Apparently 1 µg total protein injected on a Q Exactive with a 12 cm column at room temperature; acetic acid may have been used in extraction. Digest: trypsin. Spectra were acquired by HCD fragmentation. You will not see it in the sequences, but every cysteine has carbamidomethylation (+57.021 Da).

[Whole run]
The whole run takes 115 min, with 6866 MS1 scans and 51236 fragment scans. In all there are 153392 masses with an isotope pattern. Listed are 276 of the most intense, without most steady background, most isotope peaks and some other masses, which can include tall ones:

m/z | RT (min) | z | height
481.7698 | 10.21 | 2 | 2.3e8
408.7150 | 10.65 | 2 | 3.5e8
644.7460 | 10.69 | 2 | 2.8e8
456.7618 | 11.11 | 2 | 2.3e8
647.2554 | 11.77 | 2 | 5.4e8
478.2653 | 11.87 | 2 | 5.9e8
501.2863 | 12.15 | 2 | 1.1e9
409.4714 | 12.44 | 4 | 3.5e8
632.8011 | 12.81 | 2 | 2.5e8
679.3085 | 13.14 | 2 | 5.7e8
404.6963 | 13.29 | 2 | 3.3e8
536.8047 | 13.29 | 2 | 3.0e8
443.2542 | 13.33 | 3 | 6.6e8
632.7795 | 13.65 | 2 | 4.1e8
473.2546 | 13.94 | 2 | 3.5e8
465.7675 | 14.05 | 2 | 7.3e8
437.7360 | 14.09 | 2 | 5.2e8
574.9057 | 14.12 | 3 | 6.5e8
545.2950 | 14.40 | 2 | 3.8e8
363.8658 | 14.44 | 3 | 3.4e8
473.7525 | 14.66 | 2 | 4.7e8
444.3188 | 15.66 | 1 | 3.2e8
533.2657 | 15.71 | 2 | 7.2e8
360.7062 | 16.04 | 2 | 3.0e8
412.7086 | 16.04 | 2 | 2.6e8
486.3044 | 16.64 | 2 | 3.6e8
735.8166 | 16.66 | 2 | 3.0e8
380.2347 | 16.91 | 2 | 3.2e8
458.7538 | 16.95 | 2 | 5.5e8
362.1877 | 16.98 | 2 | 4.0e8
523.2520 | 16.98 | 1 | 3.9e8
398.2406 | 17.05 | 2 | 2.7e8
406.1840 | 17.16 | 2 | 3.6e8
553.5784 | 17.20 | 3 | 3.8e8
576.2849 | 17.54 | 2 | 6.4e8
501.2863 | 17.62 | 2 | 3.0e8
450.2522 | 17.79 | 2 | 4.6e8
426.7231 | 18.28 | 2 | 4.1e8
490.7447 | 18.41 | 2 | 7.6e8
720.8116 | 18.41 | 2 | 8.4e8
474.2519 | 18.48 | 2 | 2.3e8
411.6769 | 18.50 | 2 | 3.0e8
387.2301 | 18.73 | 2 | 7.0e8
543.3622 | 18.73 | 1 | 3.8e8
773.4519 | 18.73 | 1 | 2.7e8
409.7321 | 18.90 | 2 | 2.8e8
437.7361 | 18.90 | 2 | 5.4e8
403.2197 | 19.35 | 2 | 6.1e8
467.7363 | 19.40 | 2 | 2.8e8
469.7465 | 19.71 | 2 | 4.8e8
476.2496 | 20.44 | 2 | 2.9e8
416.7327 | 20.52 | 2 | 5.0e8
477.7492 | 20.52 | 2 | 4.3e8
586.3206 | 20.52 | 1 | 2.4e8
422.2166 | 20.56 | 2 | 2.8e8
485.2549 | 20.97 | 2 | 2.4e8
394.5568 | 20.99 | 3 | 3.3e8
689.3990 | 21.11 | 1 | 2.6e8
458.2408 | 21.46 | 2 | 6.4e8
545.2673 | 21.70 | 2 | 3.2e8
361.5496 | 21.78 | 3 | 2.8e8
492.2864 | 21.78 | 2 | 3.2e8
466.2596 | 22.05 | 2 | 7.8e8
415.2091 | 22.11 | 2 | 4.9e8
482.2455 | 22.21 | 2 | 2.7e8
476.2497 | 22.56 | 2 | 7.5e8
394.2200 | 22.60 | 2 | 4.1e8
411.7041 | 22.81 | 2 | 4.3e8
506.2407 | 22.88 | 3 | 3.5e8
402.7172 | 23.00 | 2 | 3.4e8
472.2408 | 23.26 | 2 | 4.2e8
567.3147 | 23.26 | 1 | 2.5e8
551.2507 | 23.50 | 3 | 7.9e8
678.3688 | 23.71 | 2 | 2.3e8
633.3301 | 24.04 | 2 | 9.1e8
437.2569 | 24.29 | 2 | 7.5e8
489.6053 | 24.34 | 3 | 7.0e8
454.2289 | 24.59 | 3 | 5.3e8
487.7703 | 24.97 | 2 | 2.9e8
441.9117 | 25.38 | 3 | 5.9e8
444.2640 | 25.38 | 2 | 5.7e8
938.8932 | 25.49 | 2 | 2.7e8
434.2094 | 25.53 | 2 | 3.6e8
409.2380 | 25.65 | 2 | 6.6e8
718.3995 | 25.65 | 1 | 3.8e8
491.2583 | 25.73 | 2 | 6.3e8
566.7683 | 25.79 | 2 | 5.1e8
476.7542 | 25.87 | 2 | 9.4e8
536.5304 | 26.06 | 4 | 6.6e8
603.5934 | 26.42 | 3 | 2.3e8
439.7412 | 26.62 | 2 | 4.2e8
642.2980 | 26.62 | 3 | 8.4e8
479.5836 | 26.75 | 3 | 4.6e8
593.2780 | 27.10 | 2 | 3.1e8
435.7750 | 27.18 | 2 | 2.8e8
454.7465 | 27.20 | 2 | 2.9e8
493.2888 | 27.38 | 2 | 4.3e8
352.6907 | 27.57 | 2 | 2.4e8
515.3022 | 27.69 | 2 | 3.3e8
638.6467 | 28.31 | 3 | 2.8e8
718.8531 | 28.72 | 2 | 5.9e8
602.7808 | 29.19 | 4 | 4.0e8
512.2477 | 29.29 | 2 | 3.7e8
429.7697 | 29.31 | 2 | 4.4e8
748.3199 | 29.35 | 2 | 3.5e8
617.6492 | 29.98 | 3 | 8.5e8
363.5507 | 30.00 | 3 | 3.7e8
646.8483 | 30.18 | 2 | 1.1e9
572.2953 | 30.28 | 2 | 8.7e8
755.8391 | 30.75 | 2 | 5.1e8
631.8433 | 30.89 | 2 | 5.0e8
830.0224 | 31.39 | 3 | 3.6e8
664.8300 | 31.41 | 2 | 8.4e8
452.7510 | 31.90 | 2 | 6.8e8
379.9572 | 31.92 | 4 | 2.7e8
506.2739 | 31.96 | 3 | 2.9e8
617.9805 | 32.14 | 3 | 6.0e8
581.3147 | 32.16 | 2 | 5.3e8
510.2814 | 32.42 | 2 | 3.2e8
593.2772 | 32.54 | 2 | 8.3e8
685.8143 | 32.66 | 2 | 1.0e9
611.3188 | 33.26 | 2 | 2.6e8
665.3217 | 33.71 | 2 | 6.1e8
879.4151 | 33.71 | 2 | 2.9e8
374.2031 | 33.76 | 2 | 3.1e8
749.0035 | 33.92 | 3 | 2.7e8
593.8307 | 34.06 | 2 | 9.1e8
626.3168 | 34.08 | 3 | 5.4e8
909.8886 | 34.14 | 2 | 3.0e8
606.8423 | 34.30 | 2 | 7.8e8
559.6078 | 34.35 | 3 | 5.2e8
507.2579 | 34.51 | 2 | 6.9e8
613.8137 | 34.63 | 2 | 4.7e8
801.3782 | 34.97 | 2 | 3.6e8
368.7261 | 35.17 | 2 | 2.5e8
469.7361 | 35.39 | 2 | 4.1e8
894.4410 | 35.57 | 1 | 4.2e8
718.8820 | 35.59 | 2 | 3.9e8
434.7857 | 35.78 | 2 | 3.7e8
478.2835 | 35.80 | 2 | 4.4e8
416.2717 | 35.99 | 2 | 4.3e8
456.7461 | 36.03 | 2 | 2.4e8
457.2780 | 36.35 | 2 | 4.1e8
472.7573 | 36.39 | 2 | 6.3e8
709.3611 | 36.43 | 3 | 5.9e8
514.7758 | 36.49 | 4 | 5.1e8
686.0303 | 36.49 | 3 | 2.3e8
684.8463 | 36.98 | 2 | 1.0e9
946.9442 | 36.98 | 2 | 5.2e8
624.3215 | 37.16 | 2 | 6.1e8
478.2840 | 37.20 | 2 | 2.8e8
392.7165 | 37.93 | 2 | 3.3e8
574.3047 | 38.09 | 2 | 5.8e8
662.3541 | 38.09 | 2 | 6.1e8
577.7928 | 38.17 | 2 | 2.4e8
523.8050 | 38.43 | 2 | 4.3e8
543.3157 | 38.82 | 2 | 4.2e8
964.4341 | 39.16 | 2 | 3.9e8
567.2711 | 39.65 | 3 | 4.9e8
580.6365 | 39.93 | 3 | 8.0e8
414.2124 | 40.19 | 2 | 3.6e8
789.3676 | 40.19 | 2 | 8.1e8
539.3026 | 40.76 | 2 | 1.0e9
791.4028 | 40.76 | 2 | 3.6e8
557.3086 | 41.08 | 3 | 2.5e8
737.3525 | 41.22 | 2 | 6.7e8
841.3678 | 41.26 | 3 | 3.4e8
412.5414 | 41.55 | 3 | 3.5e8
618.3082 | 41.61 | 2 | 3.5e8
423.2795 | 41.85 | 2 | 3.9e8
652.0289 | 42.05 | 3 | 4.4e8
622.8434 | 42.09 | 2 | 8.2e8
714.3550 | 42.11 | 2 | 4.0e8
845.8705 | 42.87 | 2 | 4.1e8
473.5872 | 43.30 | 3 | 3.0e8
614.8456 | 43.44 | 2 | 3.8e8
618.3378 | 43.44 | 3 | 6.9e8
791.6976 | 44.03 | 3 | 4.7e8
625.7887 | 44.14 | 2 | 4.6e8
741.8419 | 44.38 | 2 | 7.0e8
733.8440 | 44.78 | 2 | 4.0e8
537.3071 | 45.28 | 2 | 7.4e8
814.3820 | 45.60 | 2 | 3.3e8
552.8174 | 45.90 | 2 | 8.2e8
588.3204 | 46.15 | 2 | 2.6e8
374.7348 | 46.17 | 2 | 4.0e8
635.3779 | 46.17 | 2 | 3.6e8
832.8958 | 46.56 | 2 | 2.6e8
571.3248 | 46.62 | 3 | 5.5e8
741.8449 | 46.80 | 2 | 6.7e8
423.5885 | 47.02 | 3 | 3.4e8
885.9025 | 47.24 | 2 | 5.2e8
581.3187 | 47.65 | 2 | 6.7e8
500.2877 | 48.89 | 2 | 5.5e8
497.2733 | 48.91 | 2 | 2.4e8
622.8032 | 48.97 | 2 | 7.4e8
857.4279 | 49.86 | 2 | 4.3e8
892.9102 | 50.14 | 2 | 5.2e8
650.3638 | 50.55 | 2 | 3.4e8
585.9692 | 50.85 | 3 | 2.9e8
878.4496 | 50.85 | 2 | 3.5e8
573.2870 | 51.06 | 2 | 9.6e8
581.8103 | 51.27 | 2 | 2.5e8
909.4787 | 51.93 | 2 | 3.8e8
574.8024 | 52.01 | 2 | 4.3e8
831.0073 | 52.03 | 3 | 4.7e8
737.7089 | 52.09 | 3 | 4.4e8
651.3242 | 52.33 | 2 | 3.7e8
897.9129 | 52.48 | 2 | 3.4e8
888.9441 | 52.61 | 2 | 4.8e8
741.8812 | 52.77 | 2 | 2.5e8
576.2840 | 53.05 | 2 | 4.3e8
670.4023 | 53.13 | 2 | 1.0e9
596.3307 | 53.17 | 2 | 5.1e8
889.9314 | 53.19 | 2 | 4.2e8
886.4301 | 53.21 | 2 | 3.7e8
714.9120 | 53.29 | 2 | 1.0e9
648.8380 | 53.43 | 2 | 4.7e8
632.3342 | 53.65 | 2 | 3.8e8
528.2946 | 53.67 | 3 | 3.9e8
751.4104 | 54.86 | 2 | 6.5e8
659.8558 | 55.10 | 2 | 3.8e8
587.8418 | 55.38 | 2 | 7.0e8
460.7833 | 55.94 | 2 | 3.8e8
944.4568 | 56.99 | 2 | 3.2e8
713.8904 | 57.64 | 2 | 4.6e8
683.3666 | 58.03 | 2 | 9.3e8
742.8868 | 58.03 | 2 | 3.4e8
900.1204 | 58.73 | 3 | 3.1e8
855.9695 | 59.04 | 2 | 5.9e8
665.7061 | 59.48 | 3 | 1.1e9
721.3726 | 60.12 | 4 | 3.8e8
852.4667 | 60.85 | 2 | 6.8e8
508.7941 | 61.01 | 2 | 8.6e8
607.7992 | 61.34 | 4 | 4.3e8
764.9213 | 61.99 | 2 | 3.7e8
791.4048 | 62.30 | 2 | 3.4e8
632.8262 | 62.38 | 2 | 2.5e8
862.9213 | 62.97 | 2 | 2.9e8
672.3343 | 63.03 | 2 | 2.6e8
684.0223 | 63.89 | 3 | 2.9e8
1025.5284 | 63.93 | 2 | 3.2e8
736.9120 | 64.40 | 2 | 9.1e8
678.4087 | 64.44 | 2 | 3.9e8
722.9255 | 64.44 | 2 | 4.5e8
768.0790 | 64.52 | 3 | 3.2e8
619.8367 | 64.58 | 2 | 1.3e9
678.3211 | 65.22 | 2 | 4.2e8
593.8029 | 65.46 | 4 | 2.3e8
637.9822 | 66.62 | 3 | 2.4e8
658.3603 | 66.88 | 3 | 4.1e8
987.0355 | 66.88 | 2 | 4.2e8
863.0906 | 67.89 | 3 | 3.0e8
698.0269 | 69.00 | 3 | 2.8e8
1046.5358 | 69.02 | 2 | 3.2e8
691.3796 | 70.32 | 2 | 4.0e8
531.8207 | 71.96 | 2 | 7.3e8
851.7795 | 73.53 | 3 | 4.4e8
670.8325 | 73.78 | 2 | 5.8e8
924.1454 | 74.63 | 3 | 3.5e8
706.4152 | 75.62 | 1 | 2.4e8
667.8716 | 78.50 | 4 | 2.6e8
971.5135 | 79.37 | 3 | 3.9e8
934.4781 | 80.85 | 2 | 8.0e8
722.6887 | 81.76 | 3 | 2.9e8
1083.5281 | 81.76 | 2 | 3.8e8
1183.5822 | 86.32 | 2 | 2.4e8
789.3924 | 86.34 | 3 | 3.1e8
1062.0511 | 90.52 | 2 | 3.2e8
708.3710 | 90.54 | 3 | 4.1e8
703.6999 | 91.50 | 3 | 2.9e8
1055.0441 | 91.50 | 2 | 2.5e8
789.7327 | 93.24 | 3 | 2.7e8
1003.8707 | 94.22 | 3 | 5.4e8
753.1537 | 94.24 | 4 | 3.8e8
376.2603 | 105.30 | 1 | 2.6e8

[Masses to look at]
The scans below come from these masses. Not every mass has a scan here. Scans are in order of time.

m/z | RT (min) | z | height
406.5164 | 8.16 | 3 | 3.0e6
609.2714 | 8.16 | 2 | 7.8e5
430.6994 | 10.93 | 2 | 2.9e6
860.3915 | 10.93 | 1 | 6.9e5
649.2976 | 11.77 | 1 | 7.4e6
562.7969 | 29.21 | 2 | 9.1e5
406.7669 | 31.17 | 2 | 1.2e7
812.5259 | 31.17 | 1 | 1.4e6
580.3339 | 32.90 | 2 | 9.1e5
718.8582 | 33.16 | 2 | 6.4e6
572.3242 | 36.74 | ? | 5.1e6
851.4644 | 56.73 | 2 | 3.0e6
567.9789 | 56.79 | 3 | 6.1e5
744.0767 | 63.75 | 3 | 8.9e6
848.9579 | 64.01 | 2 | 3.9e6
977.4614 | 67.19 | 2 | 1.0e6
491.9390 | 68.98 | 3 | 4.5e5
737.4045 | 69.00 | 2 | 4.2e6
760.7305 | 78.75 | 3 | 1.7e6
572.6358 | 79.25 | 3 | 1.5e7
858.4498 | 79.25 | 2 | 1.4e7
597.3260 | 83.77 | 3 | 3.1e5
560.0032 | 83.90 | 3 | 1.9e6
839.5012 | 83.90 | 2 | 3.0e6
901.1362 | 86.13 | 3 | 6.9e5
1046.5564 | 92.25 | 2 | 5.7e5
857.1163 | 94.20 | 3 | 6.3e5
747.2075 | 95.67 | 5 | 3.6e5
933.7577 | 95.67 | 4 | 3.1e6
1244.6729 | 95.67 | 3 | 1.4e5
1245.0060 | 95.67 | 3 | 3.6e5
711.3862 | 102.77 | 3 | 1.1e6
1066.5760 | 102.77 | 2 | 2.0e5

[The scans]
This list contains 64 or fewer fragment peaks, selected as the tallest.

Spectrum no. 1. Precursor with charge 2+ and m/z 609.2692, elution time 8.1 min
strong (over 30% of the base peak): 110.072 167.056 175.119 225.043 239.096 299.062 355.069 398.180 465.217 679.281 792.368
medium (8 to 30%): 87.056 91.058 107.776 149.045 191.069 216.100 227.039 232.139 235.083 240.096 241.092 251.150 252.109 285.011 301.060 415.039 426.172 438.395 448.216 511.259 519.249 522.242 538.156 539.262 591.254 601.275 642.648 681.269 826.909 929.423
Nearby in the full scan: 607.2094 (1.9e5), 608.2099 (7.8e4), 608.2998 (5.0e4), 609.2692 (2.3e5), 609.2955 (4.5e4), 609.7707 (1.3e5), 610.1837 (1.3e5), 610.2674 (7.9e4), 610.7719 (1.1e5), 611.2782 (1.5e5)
Call: SSNHLCATGDR - high, 99%
Peaks accounted for: 87.056 (imm. N); 110.072 (imm. H); 175.119 (y1+); 398.180 (a4+); 426.172 (b4+); 448.216 (y4+); 465.217 (y8++); 519.249 (y5+); 522.242 (y9++); 539.262 (b5+); 679.281 (y6+); 681.269 (b6-H2O+); 792.368 (y7+); 929.423 (y8+)

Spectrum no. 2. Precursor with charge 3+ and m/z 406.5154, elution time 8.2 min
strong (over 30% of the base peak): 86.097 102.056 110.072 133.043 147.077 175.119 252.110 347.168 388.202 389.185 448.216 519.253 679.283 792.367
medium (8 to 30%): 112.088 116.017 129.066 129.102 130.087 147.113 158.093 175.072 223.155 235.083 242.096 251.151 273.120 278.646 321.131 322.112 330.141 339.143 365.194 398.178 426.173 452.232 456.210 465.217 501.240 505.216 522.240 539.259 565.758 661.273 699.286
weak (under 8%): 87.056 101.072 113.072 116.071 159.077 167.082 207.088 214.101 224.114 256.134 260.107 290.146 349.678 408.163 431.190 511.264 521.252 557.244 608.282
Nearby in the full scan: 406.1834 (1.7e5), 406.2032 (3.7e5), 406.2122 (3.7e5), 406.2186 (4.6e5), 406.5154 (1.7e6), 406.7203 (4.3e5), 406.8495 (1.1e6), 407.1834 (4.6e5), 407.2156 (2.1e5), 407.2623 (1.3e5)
Same neutral mass as scan 1, in a different charge state and at about the same time. The peaks in common include that scan's b5+, y1+, y4+, y5+, y6+, y7+, y8++ and y9++.
Call: SSNHLCATGDR - high, 99%
Peaks accounted for: 86.097 (imm. L/I); 87.056 (imm. N); 110.072 (imm. H); 112.088 (imm. R-NH3); 133.043 (imm. C(cam)); 147.077 (a2+); 158.093 (y1-NH3+); 159.077 (internal TG); 175.072 (b2+); 175.119 (y1+); 223.155 (internal HL-CO); 224.114 (internal NH-CO); 251.151 (internal HL); 252.110 (internal NH); 273.120 (y2-NH3+); 290.146 (y2+); 321.131 (internal SNH-H2O); 330.141 (y3-NH3+); 339.143 (internal SNH); 347.168 (y3+); 365.194 (internal NHL); 398.178 (a4+); 408.163 (b4-H2O+); 426.173 (b4+); 431.190 (y4-NH3+); 448.216 (y4+); 456.210 (y8-H2O++); 465.217 (y8++); 501.240 (y5-H2O+); 511.264 (a5+); 519.253 (y5+); 521.252 (b5-H2O+); 522.240 (y9++); 539.259 (b5+); 557.244 (y10-NH3++); 565.758 (y10++); 661.273 (y6-H2O+); 679.283 (y6+); 699.286 (b6+); 792.367 (y7+)

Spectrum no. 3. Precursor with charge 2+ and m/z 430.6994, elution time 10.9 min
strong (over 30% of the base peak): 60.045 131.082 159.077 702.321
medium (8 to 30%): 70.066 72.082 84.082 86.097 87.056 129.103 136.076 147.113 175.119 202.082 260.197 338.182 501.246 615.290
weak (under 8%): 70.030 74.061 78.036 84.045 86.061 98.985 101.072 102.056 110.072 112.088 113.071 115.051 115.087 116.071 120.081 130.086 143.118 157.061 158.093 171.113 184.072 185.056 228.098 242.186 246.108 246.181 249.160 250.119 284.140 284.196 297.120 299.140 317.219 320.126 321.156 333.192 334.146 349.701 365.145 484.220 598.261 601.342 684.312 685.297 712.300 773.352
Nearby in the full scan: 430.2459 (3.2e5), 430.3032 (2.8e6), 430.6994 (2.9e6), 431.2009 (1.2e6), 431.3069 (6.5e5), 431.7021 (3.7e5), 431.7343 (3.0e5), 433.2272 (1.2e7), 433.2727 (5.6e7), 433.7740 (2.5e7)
Call: SASNYYR - high, 99%
Peaks accounted for: 60.045 (a1+); 87.056 (imm. N); 112.088 (imm. R-NH3); 131.082 (a2+); 136.076 (imm. Y); 158.093 (y1-NH3+); 159.077 (b2+); 175.119 (y1+); 184.072 (internal SN-H2O); 202.082 (internal SN); 228.098 (b3-H2O+); 246.108 (b3+); 321.156 (y2-NH3+); 338.182 (y2+); 365.145 (internal SNY); 484.220 (y3-NH3+); 501.246 (y3+); 598.261 (y4-NH3+); 615.290 (y4+); 684.312 (y5-H2O+); 685.297 (y5-NH3+); 702.321 (y5+); 773.352 (y6+)

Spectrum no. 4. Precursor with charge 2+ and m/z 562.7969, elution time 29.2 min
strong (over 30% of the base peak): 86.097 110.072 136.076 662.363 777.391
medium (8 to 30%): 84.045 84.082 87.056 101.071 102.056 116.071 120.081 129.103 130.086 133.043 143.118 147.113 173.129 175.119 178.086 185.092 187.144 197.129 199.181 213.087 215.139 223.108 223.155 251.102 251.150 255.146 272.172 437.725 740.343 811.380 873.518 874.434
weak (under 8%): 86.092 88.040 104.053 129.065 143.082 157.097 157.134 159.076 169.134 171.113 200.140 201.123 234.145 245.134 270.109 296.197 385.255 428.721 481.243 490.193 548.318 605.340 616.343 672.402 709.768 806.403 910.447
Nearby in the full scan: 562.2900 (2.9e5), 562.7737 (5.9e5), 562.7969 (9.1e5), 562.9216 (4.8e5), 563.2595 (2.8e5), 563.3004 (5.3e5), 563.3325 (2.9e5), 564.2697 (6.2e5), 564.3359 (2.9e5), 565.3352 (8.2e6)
Call: ITVAYEDVSK - high, 99%
Peaks accounted for: 84.045 (imm. E-H2O); 84.082 (imm. K-NH3); 86.097 (imm. L/I); 88.040 (imm. D); 102.056 (imm. E); 129.103 (y1-H2O+); 130.086 (y1-NH3+); 136.076 (imm. Y); 147.113 (y1+); 187.144 (a2+); 197.129 (b2-H2O+); 215.139 (b2+); 234.145 (y2+); 296.197 (b3-H2O+); 548.318 (b5+); 740.343 (y6+); 811.380 (y7+); 910.447 (y8+)
Further peaks fit a co-eluting peptide: YSPDGGYIPR (2+, m/z 562.77): 175.119 (y1+); 251.102 (b2+); 272.172 (y2+); 385.255 (y3+); 605.340 (y5+); 662.363 (y6+); 777.391 (y7+)

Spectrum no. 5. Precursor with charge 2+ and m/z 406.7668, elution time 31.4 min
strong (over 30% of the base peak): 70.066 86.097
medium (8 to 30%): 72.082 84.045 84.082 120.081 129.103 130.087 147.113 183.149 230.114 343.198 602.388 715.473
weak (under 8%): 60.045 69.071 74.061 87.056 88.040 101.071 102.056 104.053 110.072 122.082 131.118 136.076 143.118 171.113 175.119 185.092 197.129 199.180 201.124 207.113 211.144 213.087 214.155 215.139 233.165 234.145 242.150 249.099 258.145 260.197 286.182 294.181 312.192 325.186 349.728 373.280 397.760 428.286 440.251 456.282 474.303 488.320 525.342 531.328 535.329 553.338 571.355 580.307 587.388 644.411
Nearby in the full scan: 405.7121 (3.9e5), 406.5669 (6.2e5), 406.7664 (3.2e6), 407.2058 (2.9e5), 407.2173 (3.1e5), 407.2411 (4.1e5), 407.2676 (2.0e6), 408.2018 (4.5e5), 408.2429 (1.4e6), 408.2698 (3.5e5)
Call: PLTQLIK - high, 98%
Peaks accounted for: 70.066 (imm. P); 74.061 (imm. T); 84.045 (imm. Q-NH3); 84.082 (imm. K-NH3); 86.097 (imm. L/I); 101.071 (imm. Q); 129.103 (y1-H2O+); 130.087 (y1-NH3+); 147.113 (y1+); 183.149 (a2+); 197.129 (internal LT-H2O); 211.144 (b2+); 214.155 (internal QL-CO); 215.139 (internal LT); 230.114 (internal TQ); 242.150 (internal QL); 260.197 (y2+); 294.181 (b3-H2O+); 312.192 (b3+); 325.186 (internal LTQ-H2O); 343.198 (internal LTQ); 349.728 (y6-NH3++); 373.280 (y3+); 397.760 (precursor-H2O++); 440.251 (b4+); 456.282 (internal LTQL); 525.342 (a5+); 535.329 (b5-H2O+); 553.338 (b5+); 602.388 (y5+); 715.473 (y6+)

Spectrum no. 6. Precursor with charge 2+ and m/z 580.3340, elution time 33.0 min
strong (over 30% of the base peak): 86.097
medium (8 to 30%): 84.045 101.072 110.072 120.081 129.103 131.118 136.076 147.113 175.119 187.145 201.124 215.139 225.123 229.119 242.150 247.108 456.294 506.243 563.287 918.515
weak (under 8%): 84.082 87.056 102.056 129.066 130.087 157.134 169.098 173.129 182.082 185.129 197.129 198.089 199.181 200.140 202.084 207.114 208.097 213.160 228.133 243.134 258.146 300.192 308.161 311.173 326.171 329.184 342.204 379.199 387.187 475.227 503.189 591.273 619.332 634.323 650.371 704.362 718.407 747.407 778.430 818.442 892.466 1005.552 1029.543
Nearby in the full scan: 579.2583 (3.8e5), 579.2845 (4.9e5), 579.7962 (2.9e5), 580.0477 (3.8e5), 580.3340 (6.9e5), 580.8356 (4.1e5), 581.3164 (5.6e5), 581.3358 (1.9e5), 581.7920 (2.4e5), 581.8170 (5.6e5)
Call: LQSIVLTEEK - high, 99%
Peaks accounted for: 84.045 (imm. E-H2O); 84.082 (imm. K-NH3); 86.097 (imm. L/I); 101.072 (imm. Q); 102.056 (imm. E); 129.103 (y1-H2O+); 130.087 (y1-NH3+); 147.113 (y1+); 225.123 (b2-NH3+); 242.150 (b2+); 258.146 (y2-H2O+); 300.192 (internal SIV); 311.173 (b3-H2O+); 329.184 (b3+); 387.187 (y3-H2O+); 506.243 (y4+); 619.332 (y5+); 718.407 (y6+); 918.515 (y8+); 1029.543 (y9-NH3+)
Further peaks fit a co-eluting peptide: EITALAPSTMK (2+, m/z 581.31): 243.134 (b2+); 379.199 (y3+); 563.287 (y5+); 634.323 (y6+); 747.407 (y7+); 818.442 (y8+)

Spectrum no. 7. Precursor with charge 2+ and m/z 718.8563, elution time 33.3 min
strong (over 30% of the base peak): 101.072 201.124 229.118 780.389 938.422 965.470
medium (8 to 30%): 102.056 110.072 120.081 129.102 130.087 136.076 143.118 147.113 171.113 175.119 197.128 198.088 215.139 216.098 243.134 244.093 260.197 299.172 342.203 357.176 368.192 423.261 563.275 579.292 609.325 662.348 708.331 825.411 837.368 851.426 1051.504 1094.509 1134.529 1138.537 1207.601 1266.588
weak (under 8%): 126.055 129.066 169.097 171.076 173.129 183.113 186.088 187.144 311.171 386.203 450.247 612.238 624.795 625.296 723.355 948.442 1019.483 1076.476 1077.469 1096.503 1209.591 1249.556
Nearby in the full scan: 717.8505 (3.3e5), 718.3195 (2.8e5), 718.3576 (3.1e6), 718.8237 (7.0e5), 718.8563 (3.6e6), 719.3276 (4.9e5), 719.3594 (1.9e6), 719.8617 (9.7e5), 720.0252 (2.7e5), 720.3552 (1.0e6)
Call: AVQSITEEEFQR - high, 99%
Peaks accounted for: 101.072 (imm. Q); 102.056 (imm. E); 120.081 (imm. F); 143.118 (a2+); 171.113 (b2+); 175.119 (y1+); 299.172 (b3+); 368.192 (b4-H2O+); 386.203 (b4+); 450.247 (y3+); 579.292 (y4+); 624.795 (y10-H2O++); 625.296 (y10-H2O++ 13C); 708.331 (y5+); 837.368 (y6+); 938.422 (y7+); 1051.504 (y8+); 1134.529 (b10+); 1138.537 (y9+); 1249.556 (y10-NH3+); 1266.588 (y10+)

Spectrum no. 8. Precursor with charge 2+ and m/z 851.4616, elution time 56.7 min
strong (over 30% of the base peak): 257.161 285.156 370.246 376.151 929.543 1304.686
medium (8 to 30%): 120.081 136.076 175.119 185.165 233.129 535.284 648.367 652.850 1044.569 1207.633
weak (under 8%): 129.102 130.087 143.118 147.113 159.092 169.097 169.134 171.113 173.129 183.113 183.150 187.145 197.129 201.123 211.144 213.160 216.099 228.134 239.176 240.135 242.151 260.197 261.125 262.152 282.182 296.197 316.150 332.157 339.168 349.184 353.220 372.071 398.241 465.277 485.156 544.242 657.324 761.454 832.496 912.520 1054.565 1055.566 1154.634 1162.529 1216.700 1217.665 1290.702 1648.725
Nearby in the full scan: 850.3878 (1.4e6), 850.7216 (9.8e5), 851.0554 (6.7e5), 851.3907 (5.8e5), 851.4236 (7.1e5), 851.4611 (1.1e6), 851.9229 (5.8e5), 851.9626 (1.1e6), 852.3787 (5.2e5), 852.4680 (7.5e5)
Call: IGGGLPYDPAIISVSSR - high, 99%
Peaks accounted for: 136.076 (imm. Y); 143.118 (a2+); 169.097 (internal PA); 171.113 (b2+); 173.129 (internal IS-CO); 175.119 (y1+); 183.113 (internal IS-H2O); 183.150 (internal LP-CO); 201.123 (internal IS); 211.144 (internal LP); 228.134 (b3+); 233.129 (internal PY-CO); 257.161 (a4+); 261.125 (internal PY); 262.152 (y2+); 282.182 (internal PAI); 285.156 (b4+); 332.157 (y3-NH3+); 349.184 (y3+); 370.246 (a5+); 376.151 (internal PYD); 398.241 (b5+); 465.277 (y9++); 535.284 (y5+); 544.242 (internal PYDPA); 648.367 (y6+); 652.850 (y12++); 657.324 (internal PYDPAI); 761.454 (y7+); 832.496 (y8+); 912.520 (y9-NH3+); 929.543 (y9+); 1044.569 (y10+); 1054.565 (b11+); 1055.566 (b11+ 13C); 1207.633 (y11+); 1304.686 (y12+)

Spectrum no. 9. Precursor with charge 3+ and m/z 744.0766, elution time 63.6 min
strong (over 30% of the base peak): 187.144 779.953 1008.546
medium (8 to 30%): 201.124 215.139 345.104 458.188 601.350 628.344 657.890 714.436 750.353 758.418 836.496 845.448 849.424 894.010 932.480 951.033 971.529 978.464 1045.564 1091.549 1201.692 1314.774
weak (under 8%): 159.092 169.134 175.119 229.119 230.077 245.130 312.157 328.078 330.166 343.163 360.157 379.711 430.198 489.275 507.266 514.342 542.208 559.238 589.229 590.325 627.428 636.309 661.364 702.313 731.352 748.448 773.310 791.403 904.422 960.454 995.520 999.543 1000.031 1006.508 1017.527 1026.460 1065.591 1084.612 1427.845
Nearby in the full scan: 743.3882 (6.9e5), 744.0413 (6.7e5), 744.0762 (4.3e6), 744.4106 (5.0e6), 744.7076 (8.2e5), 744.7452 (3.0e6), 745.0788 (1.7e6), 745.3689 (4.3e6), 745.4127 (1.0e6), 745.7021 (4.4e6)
Call: not identified

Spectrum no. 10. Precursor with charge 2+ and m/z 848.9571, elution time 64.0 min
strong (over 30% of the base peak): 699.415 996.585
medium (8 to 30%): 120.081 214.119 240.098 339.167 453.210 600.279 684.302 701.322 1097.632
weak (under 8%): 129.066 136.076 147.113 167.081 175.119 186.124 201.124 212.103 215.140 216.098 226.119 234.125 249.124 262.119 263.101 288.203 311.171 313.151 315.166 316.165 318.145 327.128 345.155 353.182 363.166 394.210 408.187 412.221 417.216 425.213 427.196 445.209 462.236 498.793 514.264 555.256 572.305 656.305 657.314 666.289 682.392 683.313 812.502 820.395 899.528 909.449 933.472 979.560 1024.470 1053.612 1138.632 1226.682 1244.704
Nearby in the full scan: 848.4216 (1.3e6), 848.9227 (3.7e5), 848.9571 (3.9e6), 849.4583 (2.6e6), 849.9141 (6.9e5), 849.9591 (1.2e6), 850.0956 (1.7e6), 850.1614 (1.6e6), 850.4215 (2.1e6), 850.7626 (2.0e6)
Call: (-17.03)-QQVNFTPSIPQSVLR - high, 99%
Peaks accounted for: 120.081 (imm. F); 175.119 (y1+); 186.124 (internal VN-CO); 201.124 (internal SI); 212.103 (a2+); 214.119 (internal VN); 216.098 (internal QS); 226.119 (internal PQ); 234.125 (internal NF-CO); 240.098 (b2+); 249.124 (internal FT); 262.119 (internal NF); 288.203 (y2+); 311.171 (a3+); 313.151 (internal PQS); 315.166 (internal QSV); 339.167 (b3+); 345.155 (internal NFT-H2O); 363.166 (internal NFT); 412.221 (internal PQSV); 425.213 (a4+); 453.210 (b4+); 462.236 (internal VNFT); 498.793 (y9++); 600.279 (b5+); 682.392 (y6-NH3+); 683.313 (b6-H2O+); 684.302 (b6-NH3+); 699.415 (y6+); 701.322 (b6+); 812.502 (y7+); 899.528 (y8+); 979.560 (y9-NH3+); 996.585 (y9+); 1097.632 (y10+); 1226.682 (y11-H2O+); 1244.704 (y11+)

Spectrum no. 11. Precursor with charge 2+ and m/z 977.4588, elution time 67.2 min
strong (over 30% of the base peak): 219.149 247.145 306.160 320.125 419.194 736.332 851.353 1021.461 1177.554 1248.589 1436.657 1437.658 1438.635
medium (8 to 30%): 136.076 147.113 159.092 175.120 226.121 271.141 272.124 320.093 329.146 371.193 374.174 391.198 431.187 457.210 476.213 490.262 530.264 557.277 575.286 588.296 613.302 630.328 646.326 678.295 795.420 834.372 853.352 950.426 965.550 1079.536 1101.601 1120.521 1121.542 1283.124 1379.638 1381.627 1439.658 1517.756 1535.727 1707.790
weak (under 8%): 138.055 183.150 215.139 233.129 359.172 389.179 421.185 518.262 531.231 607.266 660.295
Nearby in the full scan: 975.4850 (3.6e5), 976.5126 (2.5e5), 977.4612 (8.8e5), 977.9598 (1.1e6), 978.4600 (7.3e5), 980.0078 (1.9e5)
Call: VFGDVGMAGVAVDSVEDMR - high, 99%
Peaks accounted for: 175.120 (y1+); 219.149 (a2+); 247.145 (b2+); 272.124 (internal GDV); 306.160 (y2+); 320.125 (internal FGD); 329.146 (internal GDVG); 391.198 (a4+); 419.194 (b4+); 421.185 (y3+); 518.262 (b5+); 557.277 (b6-H2O+); 575.286 (b6+); 736.332 (y6+); 851.353 (y7+); 950.426 (y8+); 1021.461 (y9+); 1120.521 (y10+); 1177.554 (y11+); 1248.589 (y12+); 1379.638 (y13+); 1436.657 (y14+); 1437.658 (y14+ 13C); 1535.727 (y15+); 1707.790 (y17+)

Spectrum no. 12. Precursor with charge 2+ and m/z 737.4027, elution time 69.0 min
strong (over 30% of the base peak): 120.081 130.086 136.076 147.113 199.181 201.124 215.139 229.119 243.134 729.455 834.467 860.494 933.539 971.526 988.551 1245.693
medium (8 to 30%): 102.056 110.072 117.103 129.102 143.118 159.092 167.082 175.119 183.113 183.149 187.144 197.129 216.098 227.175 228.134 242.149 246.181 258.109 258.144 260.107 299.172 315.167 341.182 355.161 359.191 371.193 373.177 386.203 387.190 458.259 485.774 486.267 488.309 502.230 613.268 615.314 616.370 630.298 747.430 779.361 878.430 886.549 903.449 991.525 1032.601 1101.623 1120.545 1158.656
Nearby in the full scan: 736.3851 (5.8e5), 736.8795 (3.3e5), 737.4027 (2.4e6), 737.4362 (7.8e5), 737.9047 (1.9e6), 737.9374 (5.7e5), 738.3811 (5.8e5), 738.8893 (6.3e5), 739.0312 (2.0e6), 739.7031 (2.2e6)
Call: VQ(+0.98)SGIQMLQEIVK - high, 98%
Peaks accounted for: 102.056 (imm. E); 129.102 (y1-H2O+); 130.086 (y1-NH3+); 147.113 (y1+); 201.124 (a2+); 215.139 (internal EI-CO); 229.119 (b2+); 242.149 (internal IQ); 243.134 (internal EI); 246.181 (y2+); 258.109 (internal QE); 258.144 (internal SGI); 260.107 (internal QM); 299.172 (internal GIQ); 355.161 (b4-H2O+); 371.193 (internal LQE); 373.177 (b4+); 386.203 (internal SGIQ); 387.190 (internal Q(+0.98)SGI); 485.774 (y8-H2O++); 486.267 (y8-NH3++); 488.309 (y4+); 502.230 (internal MLQE); 616.370 (y5+); 729.455 (y6+); 860.494 (y7+); 971.526 (y8-NH3+); 988.551 (y8+); 1101.623 (y9+); 1158.656 (y10+); 1245.693 (y11+)

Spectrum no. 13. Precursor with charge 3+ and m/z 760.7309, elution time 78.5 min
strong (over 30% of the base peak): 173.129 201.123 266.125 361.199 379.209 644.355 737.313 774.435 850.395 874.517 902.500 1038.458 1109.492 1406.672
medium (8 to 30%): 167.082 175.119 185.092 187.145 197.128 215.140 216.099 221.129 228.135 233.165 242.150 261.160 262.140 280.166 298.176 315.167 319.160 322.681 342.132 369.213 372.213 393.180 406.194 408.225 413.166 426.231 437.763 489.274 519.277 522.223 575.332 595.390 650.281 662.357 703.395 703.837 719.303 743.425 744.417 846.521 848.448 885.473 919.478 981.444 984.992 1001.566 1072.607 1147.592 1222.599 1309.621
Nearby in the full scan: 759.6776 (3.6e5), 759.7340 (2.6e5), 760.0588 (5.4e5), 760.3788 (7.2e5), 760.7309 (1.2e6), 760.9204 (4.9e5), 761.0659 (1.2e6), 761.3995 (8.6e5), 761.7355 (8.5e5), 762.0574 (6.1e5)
Call: HQLPVSVIPSLAGMISQEMDK - high, 99%
Peaks accounted for: 167.082 (internal PS-H2O); 173.129 (internal SL-CO); 185.092 (internal PS); 197.128 (internal PV); 201.123 (internal SL); 216.099 (internal SQ); 242.150 (internal QL); 262.140 (y2+); 266.125 (b2+); 280.166 (internal IPS-H2O); 298.176 (internal IPS); 322.681 (b6-H2O++); 361.199 (b3-H2O+); 369.213 (internal PSLA); 372.213 (b7-H2O++); 379.209 (b3+); 393.180 (y3+); 437.763 (b8++); 522.223 (y4+); 575.332 (b5+); 644.355 (b6-H2O+); 650.281 (y5+); 662.357 (b6+); 703.837 (y13++); 719.303 (y6-H2O+); 737.313 (y6+); 743.425 (b7-H2O+); 846.521 (a8+); 850.395 (y7+); 874.517 (b8+); 981.444 (y8+); 1038.458 (y9+); 1109.492 (y10+); 1309.621 (y12+); 1406.672 (y13+)

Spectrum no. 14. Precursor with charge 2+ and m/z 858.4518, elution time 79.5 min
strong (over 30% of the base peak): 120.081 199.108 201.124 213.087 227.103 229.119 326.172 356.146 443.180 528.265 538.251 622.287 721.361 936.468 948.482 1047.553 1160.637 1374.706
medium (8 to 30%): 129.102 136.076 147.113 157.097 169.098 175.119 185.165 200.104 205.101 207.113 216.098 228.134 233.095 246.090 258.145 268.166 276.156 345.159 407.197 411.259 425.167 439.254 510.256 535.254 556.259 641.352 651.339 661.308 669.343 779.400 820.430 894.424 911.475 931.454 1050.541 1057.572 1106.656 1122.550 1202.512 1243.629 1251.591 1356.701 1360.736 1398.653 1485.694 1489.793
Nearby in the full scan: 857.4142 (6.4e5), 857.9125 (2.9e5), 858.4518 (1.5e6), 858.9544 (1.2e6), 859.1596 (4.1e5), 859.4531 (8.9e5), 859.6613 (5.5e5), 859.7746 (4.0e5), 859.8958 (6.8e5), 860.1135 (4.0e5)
Call: PEESLLVQVVSQMEK - high, 99%
Peaks accounted for: 129.102 (y1-H2O+); 147.113 (y1+); 199.108 (a2+); 201.124 (internal SL); 216.098 (internal SQ); 227.103 (b2+); 228.134 (internal VQ); 258.145 (y2-H2O+); 276.156 (y2+); 356.146 (b3+); 407.197 (y3+); 425.167 (b4-H2O+); 443.180 (b4+); 528.265 (a5+); 535.254 (y4+); 538.251 (b5-H2O+); 556.259 (b5+); 622.287 (y5+); 641.352 (a6+); 651.339 (b6-H2O+); 669.343 (b6+); 721.361 (y6+); 820.430 (y7+); 931.454 (y8-NH3+); 948.482 (y8+); 1047.553 (y9+); 1160.637 (y10+); 1360.736 (y12+); 1489.793 (y13+)

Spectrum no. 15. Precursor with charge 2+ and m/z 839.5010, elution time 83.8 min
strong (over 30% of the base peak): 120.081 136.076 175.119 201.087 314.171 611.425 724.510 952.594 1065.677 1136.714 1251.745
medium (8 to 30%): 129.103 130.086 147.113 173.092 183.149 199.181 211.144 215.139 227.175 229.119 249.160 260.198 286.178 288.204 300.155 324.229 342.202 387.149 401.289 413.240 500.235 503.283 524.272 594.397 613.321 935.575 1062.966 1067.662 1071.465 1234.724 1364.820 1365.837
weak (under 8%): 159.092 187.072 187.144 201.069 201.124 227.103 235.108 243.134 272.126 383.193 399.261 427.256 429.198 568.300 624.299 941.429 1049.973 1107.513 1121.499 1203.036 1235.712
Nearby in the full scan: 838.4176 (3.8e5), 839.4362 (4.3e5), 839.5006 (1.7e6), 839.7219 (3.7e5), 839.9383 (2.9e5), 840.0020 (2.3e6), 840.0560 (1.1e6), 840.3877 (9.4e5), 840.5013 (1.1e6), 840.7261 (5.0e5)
Call: AEIIDALNNLPILIR - high, 99%
Peaks accounted for: 173.092 (a2+); 175.119 (y1+); 183.149 (internal LP-CO); 187.072 (internal DA); 199.181 (internal II-CO); 201.087 (b2+); 201.124 (internal ID-CO); 211.144 (internal LP); 215.139 (internal EI-CO); 227.175 (internal II); 229.119 (internal ID); 243.134 (internal EI); 286.178 (a3+); 288.204 (y2+); 300.155 (internal IDA); 314.171 (b3+); 324.229 (internal LPI); 342.202 (internal IID); 399.261 (a4+); 401.289 (y3+); 413.240 (internal IIDA); 427.256 (b4+); 524.272 (b5-H2O+); 594.397 (y5-NH3+); 611.425 (y5+); 613.321 (b6+); 724.510 (y6+); 935.575 (y8-NH3+); 952.594 (y8+); 1065.677 (y9+); 1136.714 (y10+); 1234.724 (y11-NH3+); 1251.745 (y11+); 1364.820 (y12+)

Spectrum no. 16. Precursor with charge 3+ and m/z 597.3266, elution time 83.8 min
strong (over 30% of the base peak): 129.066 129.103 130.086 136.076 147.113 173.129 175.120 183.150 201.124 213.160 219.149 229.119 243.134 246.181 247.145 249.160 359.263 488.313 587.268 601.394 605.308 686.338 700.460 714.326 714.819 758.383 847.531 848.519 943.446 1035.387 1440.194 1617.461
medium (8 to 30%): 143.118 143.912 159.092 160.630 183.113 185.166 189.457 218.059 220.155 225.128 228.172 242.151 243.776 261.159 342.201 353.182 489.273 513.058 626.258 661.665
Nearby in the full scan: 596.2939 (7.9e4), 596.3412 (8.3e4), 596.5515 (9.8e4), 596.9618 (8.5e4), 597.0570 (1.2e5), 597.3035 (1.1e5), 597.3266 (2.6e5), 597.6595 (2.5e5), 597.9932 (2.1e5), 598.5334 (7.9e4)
Call: KVEDDVEQFVLEIVK - high, 99%
Peaks accounted for: 129.103 (y1-H2O+); 130.086 (y1-NH3+); 147.113 (y1+); 228.172 (b2+); 246.181 (y2+); 342.201 (internal VLE); 359.263 (y3+); 488.313 (y4+); 489.273 (internal FVLE); 587.268 (b5+); 601.394 (y5+); 686.338 (b6+); 700.460 (y6+); 847.531 (y7+); 943.446 (b8+)

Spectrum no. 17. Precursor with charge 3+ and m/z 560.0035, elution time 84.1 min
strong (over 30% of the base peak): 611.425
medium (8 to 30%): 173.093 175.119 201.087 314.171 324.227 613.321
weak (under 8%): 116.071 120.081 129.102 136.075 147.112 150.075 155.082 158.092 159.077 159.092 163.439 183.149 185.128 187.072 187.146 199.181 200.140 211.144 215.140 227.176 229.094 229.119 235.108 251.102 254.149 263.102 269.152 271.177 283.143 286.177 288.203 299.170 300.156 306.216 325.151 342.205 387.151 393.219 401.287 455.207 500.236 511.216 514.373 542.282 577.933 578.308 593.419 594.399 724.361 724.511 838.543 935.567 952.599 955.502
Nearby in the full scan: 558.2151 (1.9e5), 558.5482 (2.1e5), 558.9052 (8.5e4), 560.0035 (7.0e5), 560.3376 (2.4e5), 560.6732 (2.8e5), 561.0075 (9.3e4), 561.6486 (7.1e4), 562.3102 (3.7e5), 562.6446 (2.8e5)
The same neutral mass as scan 15, at another charge and at about the same time. The peaks in common include scan 15's b3+, b6+, y1+, y2+, y3+, y5+, y6+ and y8+.
Call: AEIIDALNNLPILIR - high, 99%
Peaks accounted for: 158.092 (y1-NH3+); 159.077 (internal DA-CO); 173.093 (a2+); 175.119 (y1+); 183.149 (internal LP-CO); 185.128 (internal AL); 187.072 (internal DA); 199.181 (internal II-CO); 201.087 (b2+); 211.144 (internal LP); 227.176 (internal II); 229.094 (internal NN); 229.119 (internal ID); 271.177 (y2-NH3+); 286.177 (a3+); 288.203 (y2+); 299.170 (internal ALN); 300.156 (internal IDA); 306.216 (y5++); 314.171 (b3+); 324.227 (internal LPI); 342.205 (internal IID); 401.287 (y3+); 514.373 (y4+); 542.282 (b5+); 594.399 (y5-NH3+); 611.425 (y5+); 613.321 (b6+); 724.511 (y6+); 838.543 (y7+); 935.567 (y8-NH3+); 952.599 (y8+)

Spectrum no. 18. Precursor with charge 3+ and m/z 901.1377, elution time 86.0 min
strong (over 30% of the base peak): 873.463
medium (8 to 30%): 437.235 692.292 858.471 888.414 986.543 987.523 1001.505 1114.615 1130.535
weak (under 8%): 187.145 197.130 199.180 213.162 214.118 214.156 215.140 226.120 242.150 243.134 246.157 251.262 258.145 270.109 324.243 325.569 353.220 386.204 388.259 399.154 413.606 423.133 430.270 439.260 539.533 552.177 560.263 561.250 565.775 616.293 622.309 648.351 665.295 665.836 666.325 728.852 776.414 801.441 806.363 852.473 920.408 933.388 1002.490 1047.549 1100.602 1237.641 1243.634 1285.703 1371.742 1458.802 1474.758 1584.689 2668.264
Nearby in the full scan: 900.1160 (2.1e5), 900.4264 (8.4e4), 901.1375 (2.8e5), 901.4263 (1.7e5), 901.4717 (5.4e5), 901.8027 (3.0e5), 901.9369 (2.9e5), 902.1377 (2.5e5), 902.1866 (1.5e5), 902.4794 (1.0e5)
Call: MPFGQMPVLELSSGLQIPQSMAIAR - high, 99%
Peaks accounted for: 197.130 (internal PV); 213.162 (internal VL); 214.156 (internal LQ-CO); 215.140 (internal LE-CO); 226.120 (internal PQ); 242.150 (internal LQ); 243.134 (internal LE); 246.157 (y2+); 258.145 (internal SGL); 386.204 (internal SGLQ); 430.270 (y4+); 437.235 (y8++); 561.250 (b5+); 648.351 (y6+); 692.292 (b6+); 776.414 (y7+); 873.463 (y8+); 888.414 (b8+); 986.543 (y9+); 1001.505 (b9+); 1114.615 (y10+); 1130.535 (b10+); 1243.634 (b11+); 1371.742 (y13+); 1458.802 (y14+)

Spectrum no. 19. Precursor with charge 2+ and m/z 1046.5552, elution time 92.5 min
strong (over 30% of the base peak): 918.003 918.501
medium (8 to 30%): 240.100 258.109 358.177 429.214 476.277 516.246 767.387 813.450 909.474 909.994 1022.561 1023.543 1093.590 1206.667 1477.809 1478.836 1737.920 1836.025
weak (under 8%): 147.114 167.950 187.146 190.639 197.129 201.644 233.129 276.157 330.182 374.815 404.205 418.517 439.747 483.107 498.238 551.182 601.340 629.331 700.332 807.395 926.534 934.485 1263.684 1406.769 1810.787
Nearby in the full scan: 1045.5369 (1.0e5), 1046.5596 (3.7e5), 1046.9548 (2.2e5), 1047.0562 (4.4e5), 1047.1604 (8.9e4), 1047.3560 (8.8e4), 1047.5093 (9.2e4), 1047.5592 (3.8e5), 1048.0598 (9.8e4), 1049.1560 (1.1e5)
Call: EQPPYASILALAASGFSLEK - high, 99%
Peaks accounted for: 147.114 (y1+); 240.100 (b2-H2O+); 258.109 (b2+); 276.157 (y2+); 358.177 (internal PPY); 429.214 (internal PPYA); 476.277 (y4+); 516.246 (internal PPYAS); 629.331 (internal PPYASI); 767.387 (y7+); 909.474 (y9+); 918.003 (y18++); 918.501 (y18++ 13C); 1022.561 (y10+); 1093.590 (y11+); 1206.667 (y12+); 1406.769 (y14+); 1477.809 (y15+); 1737.920 (y17+)

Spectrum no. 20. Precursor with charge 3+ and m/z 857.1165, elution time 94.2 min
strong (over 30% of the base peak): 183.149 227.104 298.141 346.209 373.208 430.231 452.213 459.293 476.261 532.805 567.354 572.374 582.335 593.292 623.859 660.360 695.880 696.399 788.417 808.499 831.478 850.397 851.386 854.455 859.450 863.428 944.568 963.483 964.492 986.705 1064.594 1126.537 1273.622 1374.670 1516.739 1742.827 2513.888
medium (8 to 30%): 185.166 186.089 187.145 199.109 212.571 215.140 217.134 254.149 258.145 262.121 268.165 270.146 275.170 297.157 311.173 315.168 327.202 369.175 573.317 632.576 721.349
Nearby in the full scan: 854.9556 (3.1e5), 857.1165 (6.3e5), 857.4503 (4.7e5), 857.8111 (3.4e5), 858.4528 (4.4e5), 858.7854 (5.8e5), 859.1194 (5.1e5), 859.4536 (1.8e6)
Call: QSVLATLLPEAATFYLEQYGPEK at M+1 - high, 99%
Peaks accounted for: 258.145 (y2-H2O+); 297.157 (b3-H2O+); 298.141 (b3-NH3+); 315.168 (b3+); 369.175 (internal PEAA); 373.208 (y3+); 430.231 (y4+); 582.335 (b6-H2O+); 593.292 (y5+); 696.399 (b7-NH3+); 721.349 (y6+); 808.499 (b8-H2O+); 850.397 (y7+); 963.483 (y8+); 964.492 (y8+ 13C); 1126.537 (y9+); 1273.622 (y10+); 1374.670 (y11+); 1516.739 (y13+); 1742.827 (y15+)

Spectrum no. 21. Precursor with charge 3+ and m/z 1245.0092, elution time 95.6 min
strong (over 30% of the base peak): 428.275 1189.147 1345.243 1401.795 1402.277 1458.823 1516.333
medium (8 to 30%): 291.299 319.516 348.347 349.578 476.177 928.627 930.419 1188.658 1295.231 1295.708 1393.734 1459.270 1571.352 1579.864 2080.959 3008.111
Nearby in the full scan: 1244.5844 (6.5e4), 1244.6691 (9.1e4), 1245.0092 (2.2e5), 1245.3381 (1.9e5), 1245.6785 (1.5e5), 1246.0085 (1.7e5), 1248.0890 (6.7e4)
Call: TVDCVQNILTVIPLQLLSYHIAELN(+0.98)GANVDRPR - low, 40% / TVDCVQNILTVIPLQLLSYHIAELNGANVDRPR at M+1 - very low, 10% / TVDCVQNILTVIPLQLLSYHIAELNGAN(+0.98)VDRPR - very low, 10% / another sequence or form - low, 40%
Peaks accounted for (best match): 428.275 (y3+); 476.177 (b4+); 930.419 (b8+); 1189.147 (y21++); 1295.231 (y23++); 1402.277 (y25++); 1458.823 (y26++); 1571.352 (y28-NH3++); 1579.864 (y28++)

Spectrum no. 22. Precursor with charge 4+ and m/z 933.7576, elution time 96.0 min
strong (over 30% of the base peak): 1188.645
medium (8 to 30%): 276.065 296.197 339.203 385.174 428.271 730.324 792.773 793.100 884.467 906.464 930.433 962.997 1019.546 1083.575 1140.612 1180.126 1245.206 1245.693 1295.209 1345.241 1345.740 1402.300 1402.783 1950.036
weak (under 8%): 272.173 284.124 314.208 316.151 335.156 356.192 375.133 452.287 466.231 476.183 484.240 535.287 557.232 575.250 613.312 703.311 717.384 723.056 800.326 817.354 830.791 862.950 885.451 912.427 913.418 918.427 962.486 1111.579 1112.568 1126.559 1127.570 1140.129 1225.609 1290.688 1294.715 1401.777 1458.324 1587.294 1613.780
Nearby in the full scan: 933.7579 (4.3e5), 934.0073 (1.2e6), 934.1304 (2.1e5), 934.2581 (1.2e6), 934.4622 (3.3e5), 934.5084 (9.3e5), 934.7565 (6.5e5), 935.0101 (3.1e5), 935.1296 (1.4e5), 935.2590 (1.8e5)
Call: TVDCVQNILTVIPLQLLSYHIAELNGANVDRPR - high, 99%
Peaks accounted for: 272.173 (y2+); 276.065 (internal DC); 296.197 (internal LTV-H2O); 314.208 (internal LTV); 316.151 (b3+); 339.203 (internal PLQ); 356.192 (internal QNI); 375.133 (internal VDC); 428.271 (y3+); 452.287 (internal IPLQ); 476.183 (b4+); 557.232 (b5-H2O+); 575.250 (b5+); 703.311 (b6+); 792.773 (y21+++); 793.100 (y21+++ 13C); 800.326 (b7-NH3+); 817.354 (b7+); 862.950 (y15++); 884.467 (y8+); 906.464 (y16++); 912.427 (b8-H2O+); 913.418 (b8-NH3+); 930.433 (b8+); 962.997 (y17++); 1019.546 (y18++); 1083.575 (y19++); 1111.579 (y10+); 1126.559 (b10-H2O+); 1127.570 (b10-H2O+ 13C); 1140.129 (y20++); 1180.126 (y21-NH3++); 1188.645 (y21++); 1225.609 (b11-H2O+); 1245.206 (y22++); 1294.715 (y23++); 1295.209 (y23++ 13C); 1345.241 (y24++); 1345.740 (y24++ 13C); 1401.777 (y25++); 1458.324 (y26++)

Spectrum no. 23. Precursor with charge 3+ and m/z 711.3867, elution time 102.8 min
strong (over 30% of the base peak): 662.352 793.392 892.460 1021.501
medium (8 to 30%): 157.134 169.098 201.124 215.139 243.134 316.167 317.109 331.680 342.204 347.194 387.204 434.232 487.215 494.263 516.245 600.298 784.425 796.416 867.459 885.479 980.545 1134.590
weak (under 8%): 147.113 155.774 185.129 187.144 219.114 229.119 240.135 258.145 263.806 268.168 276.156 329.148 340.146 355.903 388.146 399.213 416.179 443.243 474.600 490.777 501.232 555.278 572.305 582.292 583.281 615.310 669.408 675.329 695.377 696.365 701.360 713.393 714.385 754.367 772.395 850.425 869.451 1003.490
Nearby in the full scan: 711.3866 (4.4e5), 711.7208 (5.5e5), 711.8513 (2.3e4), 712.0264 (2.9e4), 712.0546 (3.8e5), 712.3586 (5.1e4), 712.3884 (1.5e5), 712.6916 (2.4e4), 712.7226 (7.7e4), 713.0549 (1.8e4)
Call: LASNDVLATILEVMPAFAEK - high, 99%
Peaks accounted for: 147.113 (y1+); 157.134 (a2+); 169.098 (internal PA); 185.129 (b2+); 187.144 (internal TI-CO); 201.124 (internal EV-CO); 215.139 (internal TI); 219.114 (internal AF); 229.119 (internal EV); 243.134 (internal LE); 258.145 (y2-H2O+); 276.156 (y2+); 316.167 (internal PAF); 317.109 (internal SND); 329.148 (internal NDV); 331.680 (y6++); 342.204 (internal LEV); 347.194 (y3+); 387.204 (internal PAFA); 388.146 (internal ASND); 416.179 (internal SNDV); 494.263 (y4+); 501.232 (b5+); 516.245 (internal PAFAE); 572.305 (a6+); 582.292 (b6-H2O+); 583.281 (b6-NH3+); 600.298 (b6+); 662.352 (y6+); 695.377 (b7-H2O+); 696.365 (b7-NH3+); 713.393 (b7+); 784.425 (b8+); 793.392 (y7+); 867.459 (b9-H2O+); 885.479 (b9+); 892.460 (y8+); 980.545 (b10-H2O+); 1003.490 (y9-H2O+); 1021.501 (y9+); 1134.590 (y10+)

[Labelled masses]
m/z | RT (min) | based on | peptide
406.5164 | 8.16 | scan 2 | SSNHLCATGDR
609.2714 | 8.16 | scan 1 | SSNHLCATGDR
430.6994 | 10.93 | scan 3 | SASNYYR
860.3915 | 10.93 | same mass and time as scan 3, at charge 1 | SASNYYR
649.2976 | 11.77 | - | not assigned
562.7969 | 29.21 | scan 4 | ITVAYEDVSK
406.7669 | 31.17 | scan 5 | PLTQLIK
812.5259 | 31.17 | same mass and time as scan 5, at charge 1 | PLTQLIK
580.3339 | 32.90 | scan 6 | LQSIVLTEEK
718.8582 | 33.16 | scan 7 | AVQSITEEEFQR
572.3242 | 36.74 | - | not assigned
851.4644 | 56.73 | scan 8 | IGGGLPYDPAIISVSSR
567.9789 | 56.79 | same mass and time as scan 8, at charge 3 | IGGGLPYDPAIISVSSR
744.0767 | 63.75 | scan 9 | not assigned
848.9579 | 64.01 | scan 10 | (-17.03)-QQVNFTPSIPQSVLR
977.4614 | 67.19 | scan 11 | VFGDVGMAGVAVDSVEDMR
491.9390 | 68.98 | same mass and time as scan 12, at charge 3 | VQ(+0.98)SGIQMLQEIVK
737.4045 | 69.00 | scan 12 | VQ(+0.98)SGIQMLQEIVK
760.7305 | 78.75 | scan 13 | HQLPVSVIPSLAGMISQEMDK
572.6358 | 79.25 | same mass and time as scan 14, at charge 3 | PEESLLVQVVSQMEK
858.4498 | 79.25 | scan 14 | PEESLLVQVVSQMEK
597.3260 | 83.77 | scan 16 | KVEDDVEQFVLEIVK
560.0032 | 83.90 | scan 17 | AEIIDALNNLPILIR
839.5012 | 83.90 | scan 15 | AEIIDALNNLPILIR
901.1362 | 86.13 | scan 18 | MPFGQMPVLELSSGLQIPQSMAIAR
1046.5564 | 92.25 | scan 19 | EQPPYASILALAASGFSLEK
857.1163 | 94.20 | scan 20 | QSVLATLLPEAATFYLEQYGPEK at M+1
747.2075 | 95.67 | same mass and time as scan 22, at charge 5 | TVDCVQNILTVIPLQLLSYHIAELNGANVDRPR
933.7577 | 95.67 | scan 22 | TVDCVQNILTVIPLQLLSYHIAELNGANVDRPR
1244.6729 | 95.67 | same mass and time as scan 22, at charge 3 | TVDCVQNILTVIPLQLLSYHIAELNGANVDRPR
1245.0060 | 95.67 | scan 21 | TVDCVQNILTVIPLQLLSYHIAELN(+0.98)GANVDRPR (only a guess)
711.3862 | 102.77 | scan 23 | LASNDVLATILEVMPAFAEK
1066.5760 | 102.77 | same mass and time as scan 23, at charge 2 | LASNDVLATILEVMPAFAEK